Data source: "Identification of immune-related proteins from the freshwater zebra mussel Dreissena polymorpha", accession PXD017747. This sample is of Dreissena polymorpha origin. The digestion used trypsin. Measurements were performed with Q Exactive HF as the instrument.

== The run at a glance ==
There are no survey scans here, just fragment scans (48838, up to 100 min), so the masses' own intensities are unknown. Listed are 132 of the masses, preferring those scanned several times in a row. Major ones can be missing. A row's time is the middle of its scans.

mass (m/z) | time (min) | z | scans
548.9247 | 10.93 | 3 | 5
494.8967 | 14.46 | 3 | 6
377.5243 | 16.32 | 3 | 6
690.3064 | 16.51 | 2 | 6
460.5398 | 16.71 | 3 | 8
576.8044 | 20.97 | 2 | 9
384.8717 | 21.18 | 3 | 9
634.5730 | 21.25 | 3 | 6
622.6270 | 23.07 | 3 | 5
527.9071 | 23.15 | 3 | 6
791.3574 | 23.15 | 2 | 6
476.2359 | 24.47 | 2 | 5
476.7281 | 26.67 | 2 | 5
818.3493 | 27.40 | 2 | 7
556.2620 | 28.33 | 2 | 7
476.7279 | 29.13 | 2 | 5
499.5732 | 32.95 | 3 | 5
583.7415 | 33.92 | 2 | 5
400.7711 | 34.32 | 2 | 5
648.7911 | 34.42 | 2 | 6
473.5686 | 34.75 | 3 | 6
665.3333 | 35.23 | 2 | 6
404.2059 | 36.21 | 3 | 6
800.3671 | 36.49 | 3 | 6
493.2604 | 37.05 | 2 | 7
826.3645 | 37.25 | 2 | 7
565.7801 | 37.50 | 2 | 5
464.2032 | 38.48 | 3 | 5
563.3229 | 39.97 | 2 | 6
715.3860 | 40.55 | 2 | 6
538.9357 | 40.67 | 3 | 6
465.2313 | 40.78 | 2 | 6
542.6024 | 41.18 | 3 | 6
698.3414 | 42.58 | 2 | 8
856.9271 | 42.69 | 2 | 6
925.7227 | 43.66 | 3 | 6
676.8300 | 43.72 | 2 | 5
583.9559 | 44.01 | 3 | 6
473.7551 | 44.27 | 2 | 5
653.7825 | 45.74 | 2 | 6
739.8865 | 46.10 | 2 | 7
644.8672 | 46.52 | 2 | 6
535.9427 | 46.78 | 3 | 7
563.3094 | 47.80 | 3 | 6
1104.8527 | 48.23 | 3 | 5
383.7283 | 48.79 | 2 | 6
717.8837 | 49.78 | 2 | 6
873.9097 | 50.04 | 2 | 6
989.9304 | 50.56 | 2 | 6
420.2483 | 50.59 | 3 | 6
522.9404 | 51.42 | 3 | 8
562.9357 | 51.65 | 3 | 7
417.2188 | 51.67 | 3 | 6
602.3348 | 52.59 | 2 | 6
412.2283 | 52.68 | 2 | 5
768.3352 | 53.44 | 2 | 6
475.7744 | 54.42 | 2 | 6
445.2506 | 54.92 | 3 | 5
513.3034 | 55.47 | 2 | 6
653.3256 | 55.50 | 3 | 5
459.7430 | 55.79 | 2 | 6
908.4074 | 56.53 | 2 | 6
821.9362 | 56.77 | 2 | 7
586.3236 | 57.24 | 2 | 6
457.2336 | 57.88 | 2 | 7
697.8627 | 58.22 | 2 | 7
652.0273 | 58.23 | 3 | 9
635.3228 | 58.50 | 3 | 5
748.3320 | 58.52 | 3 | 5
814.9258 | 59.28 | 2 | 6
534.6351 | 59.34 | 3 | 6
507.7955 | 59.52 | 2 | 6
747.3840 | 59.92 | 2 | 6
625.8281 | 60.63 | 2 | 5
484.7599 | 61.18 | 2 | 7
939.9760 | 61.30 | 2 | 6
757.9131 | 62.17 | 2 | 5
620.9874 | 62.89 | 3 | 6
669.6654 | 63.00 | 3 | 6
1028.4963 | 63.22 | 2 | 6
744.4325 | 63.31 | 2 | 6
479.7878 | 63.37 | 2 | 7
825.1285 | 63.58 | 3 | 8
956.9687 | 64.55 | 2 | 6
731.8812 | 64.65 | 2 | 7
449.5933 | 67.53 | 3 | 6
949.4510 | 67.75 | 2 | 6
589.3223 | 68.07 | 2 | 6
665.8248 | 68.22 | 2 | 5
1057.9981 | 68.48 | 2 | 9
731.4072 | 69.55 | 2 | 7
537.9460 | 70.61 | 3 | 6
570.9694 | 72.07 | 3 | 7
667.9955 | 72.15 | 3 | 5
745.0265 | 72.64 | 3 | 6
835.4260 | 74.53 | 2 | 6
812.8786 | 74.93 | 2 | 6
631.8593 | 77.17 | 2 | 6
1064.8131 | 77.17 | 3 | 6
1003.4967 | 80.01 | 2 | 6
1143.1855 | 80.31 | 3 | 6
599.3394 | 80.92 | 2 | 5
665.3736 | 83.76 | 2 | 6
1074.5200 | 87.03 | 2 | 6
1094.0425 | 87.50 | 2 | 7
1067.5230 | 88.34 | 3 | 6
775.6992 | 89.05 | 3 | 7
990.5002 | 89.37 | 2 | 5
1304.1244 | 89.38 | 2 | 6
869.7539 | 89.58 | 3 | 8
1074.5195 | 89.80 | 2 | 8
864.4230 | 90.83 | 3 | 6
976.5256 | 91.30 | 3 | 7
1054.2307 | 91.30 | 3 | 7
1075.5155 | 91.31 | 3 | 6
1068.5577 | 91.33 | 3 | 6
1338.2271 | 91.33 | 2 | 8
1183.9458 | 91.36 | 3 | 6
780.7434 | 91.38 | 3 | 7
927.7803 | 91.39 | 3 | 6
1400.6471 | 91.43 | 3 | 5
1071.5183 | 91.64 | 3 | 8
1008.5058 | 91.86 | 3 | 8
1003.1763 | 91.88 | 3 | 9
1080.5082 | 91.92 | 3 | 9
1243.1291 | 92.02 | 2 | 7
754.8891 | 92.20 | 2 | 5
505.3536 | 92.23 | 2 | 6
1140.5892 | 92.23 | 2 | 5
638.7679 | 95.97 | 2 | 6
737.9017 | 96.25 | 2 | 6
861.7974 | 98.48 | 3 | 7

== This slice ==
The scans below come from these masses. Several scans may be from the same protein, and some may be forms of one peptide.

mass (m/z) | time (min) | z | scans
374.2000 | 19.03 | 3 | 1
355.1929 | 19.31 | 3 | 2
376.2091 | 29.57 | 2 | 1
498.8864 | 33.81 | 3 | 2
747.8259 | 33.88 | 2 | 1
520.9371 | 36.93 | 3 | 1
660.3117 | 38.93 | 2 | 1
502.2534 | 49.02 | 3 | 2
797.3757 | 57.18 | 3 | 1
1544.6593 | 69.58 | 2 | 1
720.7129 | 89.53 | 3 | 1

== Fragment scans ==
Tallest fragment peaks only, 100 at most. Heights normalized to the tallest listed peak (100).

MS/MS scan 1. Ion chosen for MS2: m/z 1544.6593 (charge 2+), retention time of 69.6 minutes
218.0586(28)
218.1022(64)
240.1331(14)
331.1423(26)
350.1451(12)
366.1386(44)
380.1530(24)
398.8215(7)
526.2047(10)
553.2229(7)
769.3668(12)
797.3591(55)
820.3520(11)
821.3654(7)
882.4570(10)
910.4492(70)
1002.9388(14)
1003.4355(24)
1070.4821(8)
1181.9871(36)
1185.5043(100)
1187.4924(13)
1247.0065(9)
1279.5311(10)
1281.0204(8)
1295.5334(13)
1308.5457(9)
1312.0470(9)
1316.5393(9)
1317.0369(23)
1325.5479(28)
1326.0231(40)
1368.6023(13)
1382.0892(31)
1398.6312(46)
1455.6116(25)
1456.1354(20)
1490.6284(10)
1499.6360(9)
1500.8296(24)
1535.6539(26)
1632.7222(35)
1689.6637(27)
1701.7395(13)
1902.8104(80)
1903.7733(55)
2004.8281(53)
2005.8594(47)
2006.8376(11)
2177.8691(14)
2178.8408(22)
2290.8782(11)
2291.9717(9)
Identified fragments: y16 at 1903.7733; y18 +C[Carbamidomethyl]D at 2178.8408; y19 +I at 2291.9717; y21++ +EH at 1279.5311; b2 +GC[Carbamidomethyl] at 218.0586; b3 +L at 331.1423; b7 at 797.3591; b8 +I at 910.4492; b9 +C[Carbamidomethyl] at 1070.4821; b10 +D at 1185.5043; b12 +GR at 1398.6312; b14 +PH at 1632.7222; b17 +C[Carbamidomethyl]PD at 2004.8281; b17++ at 1002.9388; b20++ +GWD at 1181.9871; b23++ +ESA at 1325.5479; b24++ +I at 1382.0892; b25++ +F at 1455.6116; b22-H2O++ at 1281.0204; b23-H2O++ at 1316.5393; b23-NH3++ at 1317.0369; a7 at 769.3668; p-H2O++ at 1535.6539; int(HIC[Carbamidomethyl]D) at 526.2047; b17++ iso1 at 1003.4355
Proposed peptide: GC[Carbamidomethyl]LLSEHIC[Carbamidomethyl]DGRPHC[Carbamidomethyl]PDGWDESAIFC[Carbamidomethyl]
Certainty: 0.90
From: Ig-like domain-containing protein (DPMN_161656, A0A9D4EQ48)

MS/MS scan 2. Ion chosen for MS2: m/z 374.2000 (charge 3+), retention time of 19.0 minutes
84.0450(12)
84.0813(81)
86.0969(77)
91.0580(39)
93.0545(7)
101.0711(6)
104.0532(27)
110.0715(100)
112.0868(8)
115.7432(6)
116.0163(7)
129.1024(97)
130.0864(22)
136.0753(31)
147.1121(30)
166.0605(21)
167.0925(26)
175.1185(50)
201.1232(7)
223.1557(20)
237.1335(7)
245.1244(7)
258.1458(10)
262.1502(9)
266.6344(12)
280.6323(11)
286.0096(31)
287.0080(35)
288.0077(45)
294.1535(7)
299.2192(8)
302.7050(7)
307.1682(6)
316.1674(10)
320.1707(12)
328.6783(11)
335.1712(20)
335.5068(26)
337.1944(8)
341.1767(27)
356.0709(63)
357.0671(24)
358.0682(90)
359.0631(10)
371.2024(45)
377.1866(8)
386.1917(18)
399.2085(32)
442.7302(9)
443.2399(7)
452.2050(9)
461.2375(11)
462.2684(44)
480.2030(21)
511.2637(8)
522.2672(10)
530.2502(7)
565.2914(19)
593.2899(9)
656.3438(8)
Identified fragments: y1 +R at 175.1185; y2 +S at 262.1502; y4 +SL at 462.2684; y5 +H[Carbamidomethyl] at 656.3438; y5++ at 328.6783; y6++ +D at 386.1917; y7++ +I at 442.7302; y8++ +H at 511.2637; y8+++ at 341.1767; b2 +VH at 237.1335; y2-NH3 at 245.1244; y6-H2O++ at 377.1866; imm L/I at 86.0969; imm H at 110.0715; imm R-NH3 at 112.0868
Proposed peptide: VHIDH[Carbamidomethyl]SLSR
Certainty: 0.90
From: Ig-like domain-containing protein (DPMN_161656, A0A9D4EQ48)

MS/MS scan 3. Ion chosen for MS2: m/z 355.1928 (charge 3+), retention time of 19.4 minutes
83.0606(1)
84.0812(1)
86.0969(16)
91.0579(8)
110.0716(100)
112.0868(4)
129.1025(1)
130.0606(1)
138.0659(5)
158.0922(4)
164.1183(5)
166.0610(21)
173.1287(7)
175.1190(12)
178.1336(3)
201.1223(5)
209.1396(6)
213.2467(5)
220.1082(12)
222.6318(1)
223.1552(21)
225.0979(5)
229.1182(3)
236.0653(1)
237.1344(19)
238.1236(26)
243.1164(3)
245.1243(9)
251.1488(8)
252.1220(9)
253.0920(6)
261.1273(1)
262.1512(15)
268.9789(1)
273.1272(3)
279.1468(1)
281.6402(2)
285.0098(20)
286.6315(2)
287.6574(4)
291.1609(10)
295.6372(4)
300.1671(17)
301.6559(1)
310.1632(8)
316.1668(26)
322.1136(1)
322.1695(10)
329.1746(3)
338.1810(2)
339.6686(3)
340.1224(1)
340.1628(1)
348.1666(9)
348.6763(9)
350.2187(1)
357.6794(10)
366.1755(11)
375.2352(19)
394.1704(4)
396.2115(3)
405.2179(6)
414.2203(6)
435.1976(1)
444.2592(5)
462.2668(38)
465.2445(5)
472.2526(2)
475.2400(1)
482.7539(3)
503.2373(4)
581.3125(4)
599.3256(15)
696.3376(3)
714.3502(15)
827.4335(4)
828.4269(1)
Compared with scan 2, the neutral mass is about 57.02 Da lighter. Shared peaks include scan 2's b2, y1, y2 and y4. Moved by the same mass, divided by the ion's charge: scan 2's y5 to 599.3256, y5++ to 300.1671, y6++ to 357.6794, y7++ to 414.2203, y8++ to 482.7539.
Identified fragments: y1 +R at 175.1190; y2 +S at 262.1512; y3 +L at 375.2352; y4 +S at 462.2668; y5 +H at 599.3256; y5++ at 300.1671; y6 +D at 714.3502; y6++ at 357.6794; y7 +I at 827.4335; y7++ at 414.2203; y8++ +H at 482.7539; y8+++ at 322.1695; b2 +VH at 237.1344; b3 +I at 350.2187; b4 +D at 465.2445; b5++ +H at 301.6559; y1-NH3 at 158.0922; y2-NH3 at 245.1243; y4-H2O at 444.2592; y4-H2O++ at 222.6318; y5-H2O at 581.3125; y5-H2O++ at 291.1609; y6-H2O at 696.3376; y6-H2O++ at 348.6763; y7-H2O++ at 405.2179; a2 at 209.1396; int(SL-CO) at 173.1287; int(SL) at 201.1223; int(HI-CO) at 223.1552; int(HS) at 225.0979; int(ID) at 229.1182; int(HI) at 251.1488; int(DH) at 253.0920; int(DHS-H2O) at 322.1136; int(HSL) at 338.1810; int(DHS) at 340.1224; int(HID) at 366.1755; int(HIDH) at 503.2373; imm L/I at 86.0969; imm H at 110.0716; imm R-NH3 at 112.0868
Proposed peptide: VHIDHSLSR
Certainty: 0.99
From: Ig-like domain-containing protein (DPMN_161656, A0A9D4EQ48)

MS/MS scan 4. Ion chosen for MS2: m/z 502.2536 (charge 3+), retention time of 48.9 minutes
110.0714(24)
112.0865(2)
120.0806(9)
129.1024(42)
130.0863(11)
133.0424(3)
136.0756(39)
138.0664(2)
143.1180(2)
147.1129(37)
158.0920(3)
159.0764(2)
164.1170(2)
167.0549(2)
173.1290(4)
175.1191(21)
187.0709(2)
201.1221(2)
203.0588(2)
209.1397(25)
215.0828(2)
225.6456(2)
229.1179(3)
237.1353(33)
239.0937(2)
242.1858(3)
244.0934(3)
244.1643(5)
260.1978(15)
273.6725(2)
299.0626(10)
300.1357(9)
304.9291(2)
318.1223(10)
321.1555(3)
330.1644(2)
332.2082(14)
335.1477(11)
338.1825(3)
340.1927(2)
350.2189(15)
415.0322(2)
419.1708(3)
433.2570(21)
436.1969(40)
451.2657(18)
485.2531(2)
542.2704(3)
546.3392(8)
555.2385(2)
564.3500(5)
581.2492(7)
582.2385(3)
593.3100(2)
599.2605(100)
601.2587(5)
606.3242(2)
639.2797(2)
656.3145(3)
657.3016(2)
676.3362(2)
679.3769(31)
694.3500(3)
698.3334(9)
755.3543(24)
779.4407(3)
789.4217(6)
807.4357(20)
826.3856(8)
Identified fragments: y1 +R at 175.1191; y2 +C[Carbamidomethyl] at 335.1477; y3 +T at 436.1969; y4 +Y at 599.2605; y4++ at 300.1357; y5 +V at 698.3334; y6 +G at 755.3543; y7 +A at 826.3856; b2 +HV at 237.1353; b3 +I at 350.2189; b4 +T at 451.2657; b5 +I at 564.3500; b6 +D at 679.3769; b6++ at 340.1927; b8 +AG at 807.4357; y1-NH3 at 158.0920; y2-NH3 at 318.1223; y3-NH3 at 419.1708; y4-H2O at 581.2492; y4-NH3 at 582.2385; b3-H2O at 332.2082; b4-H2O at 433.2570; b5-H2O at 546.3392; b5-H2O++ at 273.6725; b8-H2O at 789.4217; a2 at 209.1397; a8 at 779.4407; int(DA-CO) at 159.0764; int(DA) at 187.0709; int(ID-CO) at 201.1221; int(ID) at 229.1179; int(DAG) at 244.0934; int(TID) at 330.1644; imm H at 110.0714; imm R-NH3 at 112.0865; imm C(cam) at 133.0424; imm Y at 136.0756
Proposed peptide: HVITIDAGVYTC[Carbamidomethyl]R
Certainty: 0.90
From: Ig-like domain-containing protein (DPMN_161656, A0A9D4EQ48)

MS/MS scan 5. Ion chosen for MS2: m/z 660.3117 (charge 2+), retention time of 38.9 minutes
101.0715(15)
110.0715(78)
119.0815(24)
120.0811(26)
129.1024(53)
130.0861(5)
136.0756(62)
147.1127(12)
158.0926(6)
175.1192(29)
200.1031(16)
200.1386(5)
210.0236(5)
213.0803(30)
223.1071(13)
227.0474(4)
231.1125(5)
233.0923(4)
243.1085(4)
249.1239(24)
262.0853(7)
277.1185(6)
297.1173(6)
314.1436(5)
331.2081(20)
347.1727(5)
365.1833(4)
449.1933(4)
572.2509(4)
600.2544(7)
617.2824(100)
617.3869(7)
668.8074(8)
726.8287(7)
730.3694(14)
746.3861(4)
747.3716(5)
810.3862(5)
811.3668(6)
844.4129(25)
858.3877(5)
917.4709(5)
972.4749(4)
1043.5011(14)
Identified fragments: y1 +R at 175.1192; y3 +NC[Carbamidomethyl] at 449.1933; y5 +PA at 617.2824; y6 +L at 730.3694; y7 +N at 844.4129; y8 +Q at 972.4749; y9 +A at 1043.5011; b2 +EF at 277.1185; y1-NH3 at 158.0926; y5-NH3 at 600.2544; b5-H2O at 572.2509; a2 at 249.1239; int(AQN) at 314.1436; int(FAQ) at 347.1727; imm Q at 101.0715; imm F at 120.0811
Proposed peptide: EFAQNLPANC[Carbamidomethyl]R
Certainty: 0.99
From: Phosphatase PP2A regulatory subunit A/Splicing factor 3B subunit 1-like HEAT repeat domain-containing protein (DPMN_058194, A0A9D4C1Q3)

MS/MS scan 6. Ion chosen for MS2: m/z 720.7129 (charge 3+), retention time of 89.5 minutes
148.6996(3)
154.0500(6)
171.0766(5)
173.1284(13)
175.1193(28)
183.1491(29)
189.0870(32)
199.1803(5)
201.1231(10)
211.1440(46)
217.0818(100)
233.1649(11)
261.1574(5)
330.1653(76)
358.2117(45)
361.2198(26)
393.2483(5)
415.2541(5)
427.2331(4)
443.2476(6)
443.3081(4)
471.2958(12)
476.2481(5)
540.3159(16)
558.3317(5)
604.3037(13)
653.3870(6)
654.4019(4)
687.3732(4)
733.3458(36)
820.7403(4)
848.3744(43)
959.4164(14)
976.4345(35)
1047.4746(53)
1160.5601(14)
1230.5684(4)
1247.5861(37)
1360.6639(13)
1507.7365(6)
Identified fragments: y1 +R at 175.1193; y3 +SV at 361.2198; y4 +D at 476.2481; y5 +Q at 604.3037; y6 +E at 733.3458; y7 +D at 848.3744; y8 +Q at 976.4345; y9 +A at 1047.4746; y10 +L at 1160.5601; y11 +S at 1247.5861; y12 +I at 1360.6639; y13 +F at 1507.7365; b2 +SE at 217.0818; b3 +L at 330.1653; b4 +I at 443.2476; b6 +PL at 653.3870; y8-NH3 at 959.4164; y11-NH3 at 1230.5684; a2 at 189.0870; a4 at 415.2541; int(IS-CO) at 173.1284; int(IP-CO) at 183.1491; int(IS) at 201.1231; int(IP) at 211.1440; int(LF-CO) at 233.1649; int(LF) at 261.1574; int(PLF) at 358.2117; int(IPLF) at 471.2958; int(PLFIS) at 558.3317
Proposed peptide: SELIPLFISLAQDEQDSVR
Certainty: 0.99
From: Phosphatase PP2A regulatory subunit A/Splicing factor 3B subunit 1-like HEAT repeat domain-containing protein (DPMN_058194, A0A9D4C1Q3)

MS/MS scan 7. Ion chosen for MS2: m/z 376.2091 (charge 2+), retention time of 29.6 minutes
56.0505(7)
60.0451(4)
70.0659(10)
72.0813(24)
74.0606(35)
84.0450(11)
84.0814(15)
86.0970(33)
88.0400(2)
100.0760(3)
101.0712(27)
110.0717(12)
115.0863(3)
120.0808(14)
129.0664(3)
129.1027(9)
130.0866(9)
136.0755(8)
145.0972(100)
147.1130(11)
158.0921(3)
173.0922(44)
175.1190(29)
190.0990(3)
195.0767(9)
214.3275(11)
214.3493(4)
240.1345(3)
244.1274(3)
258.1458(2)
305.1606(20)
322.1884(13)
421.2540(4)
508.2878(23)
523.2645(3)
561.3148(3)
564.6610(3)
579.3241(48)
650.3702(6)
Identified fragments: y1 +R at 175.1190; y2 +F at 322.1884; y3 +V at 421.2540; y4 +S at 508.2878; y5 +A at 579.3241; y6 +A at 650.3702; b2 +TA at 173.0922; b3 +A at 244.1274; y1-NH3 at 158.0921; y2-NH3 at 305.1606; y5-H2O at 561.3148; a1 at 74.0606; a2 at 145.0972; int(ASV-H2O) at 240.1345; int(ASV) at 258.1458; imm S at 60.0451; imm V at 72.0813; imm F at 120.0808
Proposed peptide: TAASVFR
Certainty: 0.99
From: Proteasome subunit beta (DPMN_124195, A0A9D4GT30)

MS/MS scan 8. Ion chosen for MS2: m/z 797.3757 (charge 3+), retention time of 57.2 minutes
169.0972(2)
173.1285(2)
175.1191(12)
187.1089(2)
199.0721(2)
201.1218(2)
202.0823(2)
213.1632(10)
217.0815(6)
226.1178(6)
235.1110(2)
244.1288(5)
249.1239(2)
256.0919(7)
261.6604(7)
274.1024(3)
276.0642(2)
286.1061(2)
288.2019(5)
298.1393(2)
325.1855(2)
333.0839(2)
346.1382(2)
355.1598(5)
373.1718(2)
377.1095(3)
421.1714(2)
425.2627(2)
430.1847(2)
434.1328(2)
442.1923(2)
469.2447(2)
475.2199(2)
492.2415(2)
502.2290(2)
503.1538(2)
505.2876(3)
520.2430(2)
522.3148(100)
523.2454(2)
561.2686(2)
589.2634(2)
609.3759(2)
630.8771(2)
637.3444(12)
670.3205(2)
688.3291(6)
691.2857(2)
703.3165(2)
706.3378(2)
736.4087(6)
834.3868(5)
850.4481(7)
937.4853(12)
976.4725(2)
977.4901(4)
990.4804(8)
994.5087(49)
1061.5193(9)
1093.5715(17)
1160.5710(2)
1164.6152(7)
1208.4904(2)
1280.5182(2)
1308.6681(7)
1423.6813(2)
Identified fragments: y1 +R at 175.1191; y2 +L at 288.2019; y3 +H at 425.2627; y4 +P at 522.3148; y4++ at 261.6604; y5 +D at 637.3444; y6 +V at 736.4087; y7 +N at 850.4481; y8 +S at 937.4853; y8++ at 469.2447; y9 +G at 994.5087; y10 +V at 1093.5715; y11 +A at 1164.6152; y13 +GS at 1308.6681; y14 +D at 1423.6813; b3 +VGS at 244.1288; b4 +E at 373.1718; b5 +F at 520.2430; b7 +SV at 706.3378; y4-NH3 at 505.2876; y9-NH3 at 977.4901; y16-NH3++ at 834.3868; b3-H2O at 226.1178; b4-H2O at 355.1598; b5-H2O at 502.2290; b6-H2O at 589.2634; b7-H2O at 688.3291; b12-H2O at 1208.4904; a5 at 492.2415; int(SV-H2O) at 169.0972; int(VT-CO) at 173.1285; int(SV) at 187.1089; int(SE-H2O) at 199.0721; int(VT) at 201.1218; int(SN) at 202.0823; int(SE) at 217.0815; int(GSE-H2O) at 256.0919; int(GSE) at 274.1024; int(C[Carbamidomethyl]D) at 276.0642; int(C[Carbamidomethyl]DG) at 333.0839; int(TC[Carbamidomethyl]D) at 377.1095; int(GSEF) at 421.1714; int(TC[Carbamidomethyl]DG) at 434.1328
Proposed peptide: VGSEFSVTC[Carbamidomethyl]DGSAVGSNVDPHLR
Certainty: 0.99
From: Ig-like domain-containing protein (DPMN_161656, A0A9D4EQ48)

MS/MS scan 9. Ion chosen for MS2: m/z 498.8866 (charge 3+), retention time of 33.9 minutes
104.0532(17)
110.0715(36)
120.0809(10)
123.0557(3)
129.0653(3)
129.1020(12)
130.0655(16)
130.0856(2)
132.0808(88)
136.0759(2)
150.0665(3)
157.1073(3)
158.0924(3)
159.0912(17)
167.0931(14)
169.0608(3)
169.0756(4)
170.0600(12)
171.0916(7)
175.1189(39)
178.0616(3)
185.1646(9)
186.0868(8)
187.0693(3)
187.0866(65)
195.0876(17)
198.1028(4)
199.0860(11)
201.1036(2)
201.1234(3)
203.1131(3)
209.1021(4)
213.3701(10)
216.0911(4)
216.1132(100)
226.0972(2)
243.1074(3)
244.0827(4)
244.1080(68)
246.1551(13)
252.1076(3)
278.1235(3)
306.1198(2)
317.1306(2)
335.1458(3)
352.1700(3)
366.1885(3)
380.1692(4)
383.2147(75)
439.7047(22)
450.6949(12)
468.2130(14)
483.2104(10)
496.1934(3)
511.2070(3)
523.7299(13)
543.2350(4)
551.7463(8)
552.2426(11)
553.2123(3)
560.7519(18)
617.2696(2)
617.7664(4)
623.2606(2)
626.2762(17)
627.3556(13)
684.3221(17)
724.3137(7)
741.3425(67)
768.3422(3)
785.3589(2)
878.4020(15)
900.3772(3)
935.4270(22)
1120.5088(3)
Identified fragments: y1 +R at 175.1189; y2 +A at 246.1551; y3 +H at 383.2147; y5 +WD at 684.3221; y6 +G at 741.3425; y7 +H at 878.4020; y7++ at 439.7047; y8 +G at 935.4270; y8++ at 468.2130; y10 +GQ at 1120.5088; y10++ at 560.7519; y11++ +M at 626.2762; b2 +GW at 244.1080; y1-H2O at 157.1073; y1-NH3 at 158.0924; y3-NH3 at 366.1885; y6-NH3 at 724.3137; y9-NH3++ at 523.7299; y10-H2O++ at 551.7463; y10-NH3++ at 552.2426; y11-H2O++ at 617.2696; y11-NH3++ at 617.7664; b2-H2O at 226.0972; a2 at 216.1132; int(GH-CO) at 167.0931; int(GQ) at 186.0868; int(GH) at 195.0876; int(HA) at 209.1021; int(GQG) at 243.1074; int(GHG) at 252.1076; int(MGQ) at 317.1306; int(GQGH) at 380.1692; int(HGWD) at 496.1934; imm M at 104.0532; imm H at 110.0715; imm W at 159.0912
Proposed peptide: GWMGQGHGWDHAR
Certainty: 0.99
From: Ig-like domain-containing protein (DPMN_161656, A0A9D4EQ48)

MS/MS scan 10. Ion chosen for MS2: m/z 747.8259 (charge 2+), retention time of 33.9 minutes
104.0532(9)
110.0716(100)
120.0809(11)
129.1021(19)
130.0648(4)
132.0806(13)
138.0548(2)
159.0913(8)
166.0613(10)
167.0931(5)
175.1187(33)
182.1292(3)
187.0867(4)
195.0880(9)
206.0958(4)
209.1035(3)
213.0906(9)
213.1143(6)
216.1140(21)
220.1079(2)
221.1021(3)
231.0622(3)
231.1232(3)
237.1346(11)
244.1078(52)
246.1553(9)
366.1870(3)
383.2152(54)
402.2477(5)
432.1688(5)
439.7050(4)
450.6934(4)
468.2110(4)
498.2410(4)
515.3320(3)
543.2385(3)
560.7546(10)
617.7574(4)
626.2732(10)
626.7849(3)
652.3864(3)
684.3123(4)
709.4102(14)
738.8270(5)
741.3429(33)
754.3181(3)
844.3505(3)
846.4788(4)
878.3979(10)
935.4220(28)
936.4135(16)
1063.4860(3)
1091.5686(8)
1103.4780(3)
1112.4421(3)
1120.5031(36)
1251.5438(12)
Same neutral mass as scan 9, in a different charge state and at about the same time. Recurring here: scan 9's y6, y7, y7++, y8, y8++, y10, y10++ and y11++.
Identified fragments: y1 +R at 175.1187; y2 +A at 246.1553; y3 +H at 383.2152; y4 +D at 498.2410; y5 +W at 684.3123; y6 +G at 741.3429; y7 +H at 878.3979; y7++ at 439.7050; y8 +G at 935.4220; y8++ at 468.2110; y9 +Q at 1063.4860; y10 +G at 1120.5031; y10++ at 560.7546; y11 +M at 1251.5438; y11++ at 626.2732; b2 +GW at 244.1078; b4 +MG at 432.1688; b10 at 1112.4421; y3-NH3 at 366.1870; y10-NH3 at 1103.4780; y11-NH3++ at 617.7574; a2 at 216.1140; p-H2O++ at 738.8270; int(GH-CO) at 167.0931; int(GH) at 195.0880; int(HA) at 209.1035; imm M at 104.0532; imm H at 110.0716; imm W at 159.0913
Proposed peptide: GWMGQGHGWDHAR
Certainty: 0.99
From: Ig-like domain-containing protein (DPMN_161656, A0A9D4EQ48)

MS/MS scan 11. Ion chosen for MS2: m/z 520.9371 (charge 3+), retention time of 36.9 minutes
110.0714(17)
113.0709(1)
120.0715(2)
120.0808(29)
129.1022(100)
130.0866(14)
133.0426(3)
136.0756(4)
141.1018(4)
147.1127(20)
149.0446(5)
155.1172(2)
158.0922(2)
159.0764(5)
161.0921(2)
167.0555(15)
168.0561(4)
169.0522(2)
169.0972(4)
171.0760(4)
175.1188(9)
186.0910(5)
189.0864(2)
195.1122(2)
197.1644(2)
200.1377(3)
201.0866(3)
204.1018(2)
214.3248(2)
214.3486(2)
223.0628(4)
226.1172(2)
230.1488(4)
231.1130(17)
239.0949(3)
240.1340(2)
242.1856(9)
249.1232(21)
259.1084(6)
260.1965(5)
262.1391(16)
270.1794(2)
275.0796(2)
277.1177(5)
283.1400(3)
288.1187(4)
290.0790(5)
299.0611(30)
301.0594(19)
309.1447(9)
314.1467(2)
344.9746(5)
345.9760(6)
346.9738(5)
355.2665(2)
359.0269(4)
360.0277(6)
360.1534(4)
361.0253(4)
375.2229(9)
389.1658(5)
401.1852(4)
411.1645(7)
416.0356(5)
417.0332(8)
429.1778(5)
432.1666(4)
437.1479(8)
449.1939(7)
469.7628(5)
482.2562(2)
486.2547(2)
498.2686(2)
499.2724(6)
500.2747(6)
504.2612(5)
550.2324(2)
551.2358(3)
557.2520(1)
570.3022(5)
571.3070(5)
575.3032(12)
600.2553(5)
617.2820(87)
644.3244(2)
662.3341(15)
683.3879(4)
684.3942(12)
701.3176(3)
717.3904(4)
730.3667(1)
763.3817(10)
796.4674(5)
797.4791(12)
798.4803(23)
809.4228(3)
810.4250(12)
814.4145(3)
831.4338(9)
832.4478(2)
Relative to scan 5, the neutral mass is about 241.18 Da heavier. Recurring here: that scan's y1, y3, y5 and y6.
Identified fragments: y1 +R at 175.1188; y3 +NC[Carbamidomethyl] at 449.1939; y5 +PA at 617.2820; y5++ at 309.1447; y6 +L at 730.3667; b2 +IK at 242.1856; b6 at 717.3904; b7 +N at 831.4338; y1-NH3 at 158.0922; y3-NH3 at 432.1666; y5-NH3 at 600.2553; b7-NH3 at 814.4145; int(PAN) at 283.1400; int(AQN) at 314.1467; imm F at 120.0808; imm C(cam) at 133.0426
Proposed peptide: IKEFAQNLPANC[Carbamidomethyl]R
Certainty: 0.99
From: Phosphatase PP2A regulatory subunit A/Splicing factor 3B subunit 1-like HEAT repeat domain-containing protein (DPMN_058194, A0A9D4C1Q3)

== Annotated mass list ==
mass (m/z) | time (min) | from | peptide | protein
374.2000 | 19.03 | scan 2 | VHIDH[Carbamidomethyl]SLSR | Ig-like domain-containing protein (A0A9D4EQ48)
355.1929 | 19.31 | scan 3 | VHIDHSLSR | Ig-like domain-containing protein (A0A9D4EQ48)
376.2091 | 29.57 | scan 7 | TAASVFR | Proteasome subunit beta (A0A9D4GT30)
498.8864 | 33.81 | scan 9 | GWMGQGHGWDHAR | Ig-like domain-containing protein (A0A9D4EQ48)
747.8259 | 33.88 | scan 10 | GWMGQGHGWDHAR | Ig-like domain-containing protein (A0A9D4EQ48)
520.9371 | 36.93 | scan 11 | IKEFAQNLPANC[Carbamidomethyl]R | Phosphatase PP2A regulatory subunit A/Splicing factor 3B subunit 1-like HEAT repeat domain-containing protein (A0A9D4C1Q3)
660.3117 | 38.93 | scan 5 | EFAQNLPANC[Carbamidomethyl]R | Phosphatase PP2A regulatory subunit A/Splicing factor 3B subunit 1-like HEAT repeat domain-containing protein (A0A9D4C1Q3)
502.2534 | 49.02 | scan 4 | HVITIDAGVYTC[Carbamidomethyl]R | Ig-like domain-containing protein (A0A9D4EQ48)
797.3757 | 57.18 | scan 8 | VGSEFSVTC[Carbamidomethyl]DGSAVGSNVDPHLR | Ig-like domain-containing protein (A0A9D4EQ48)
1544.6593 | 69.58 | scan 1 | GC[Carbamidomethyl]LLSEHIC[Carbamidomethyl]DGRPHC[Carbamidomethyl]PDGWDESAIFC[Carbamidomethyl] | Ig-like domain-containing protein (A0A9D4EQ48)
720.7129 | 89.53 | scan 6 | SELIPLFISLAQDEQDSVR | Phosphatase PP2A regulatory subunit A/Splicing factor 3B subunit 1-like HEAT repeat domain-containing protein (A0A9D4C1Q3)

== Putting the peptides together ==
- Scans 1, 2, 3, 4, 8, 9 and 10: 5 peptides of Ig-like domain-containing protein (DPMN_161656, A0A9D4EQ48). These scans cover residues 36-58, 76-84, 93-118 and 240-265 of its 267 residues.
- Scans 5, 6 and 11: 3 peptides of Phosphatase PP2A regulatory subunit A/Splicing factor 3B subunit 1-like HEAT repeat domain-containing protein (DPMN_058194, A0A9D4C1Q3). These scans cover residues 245-263 and 348-360 of its 631 residues.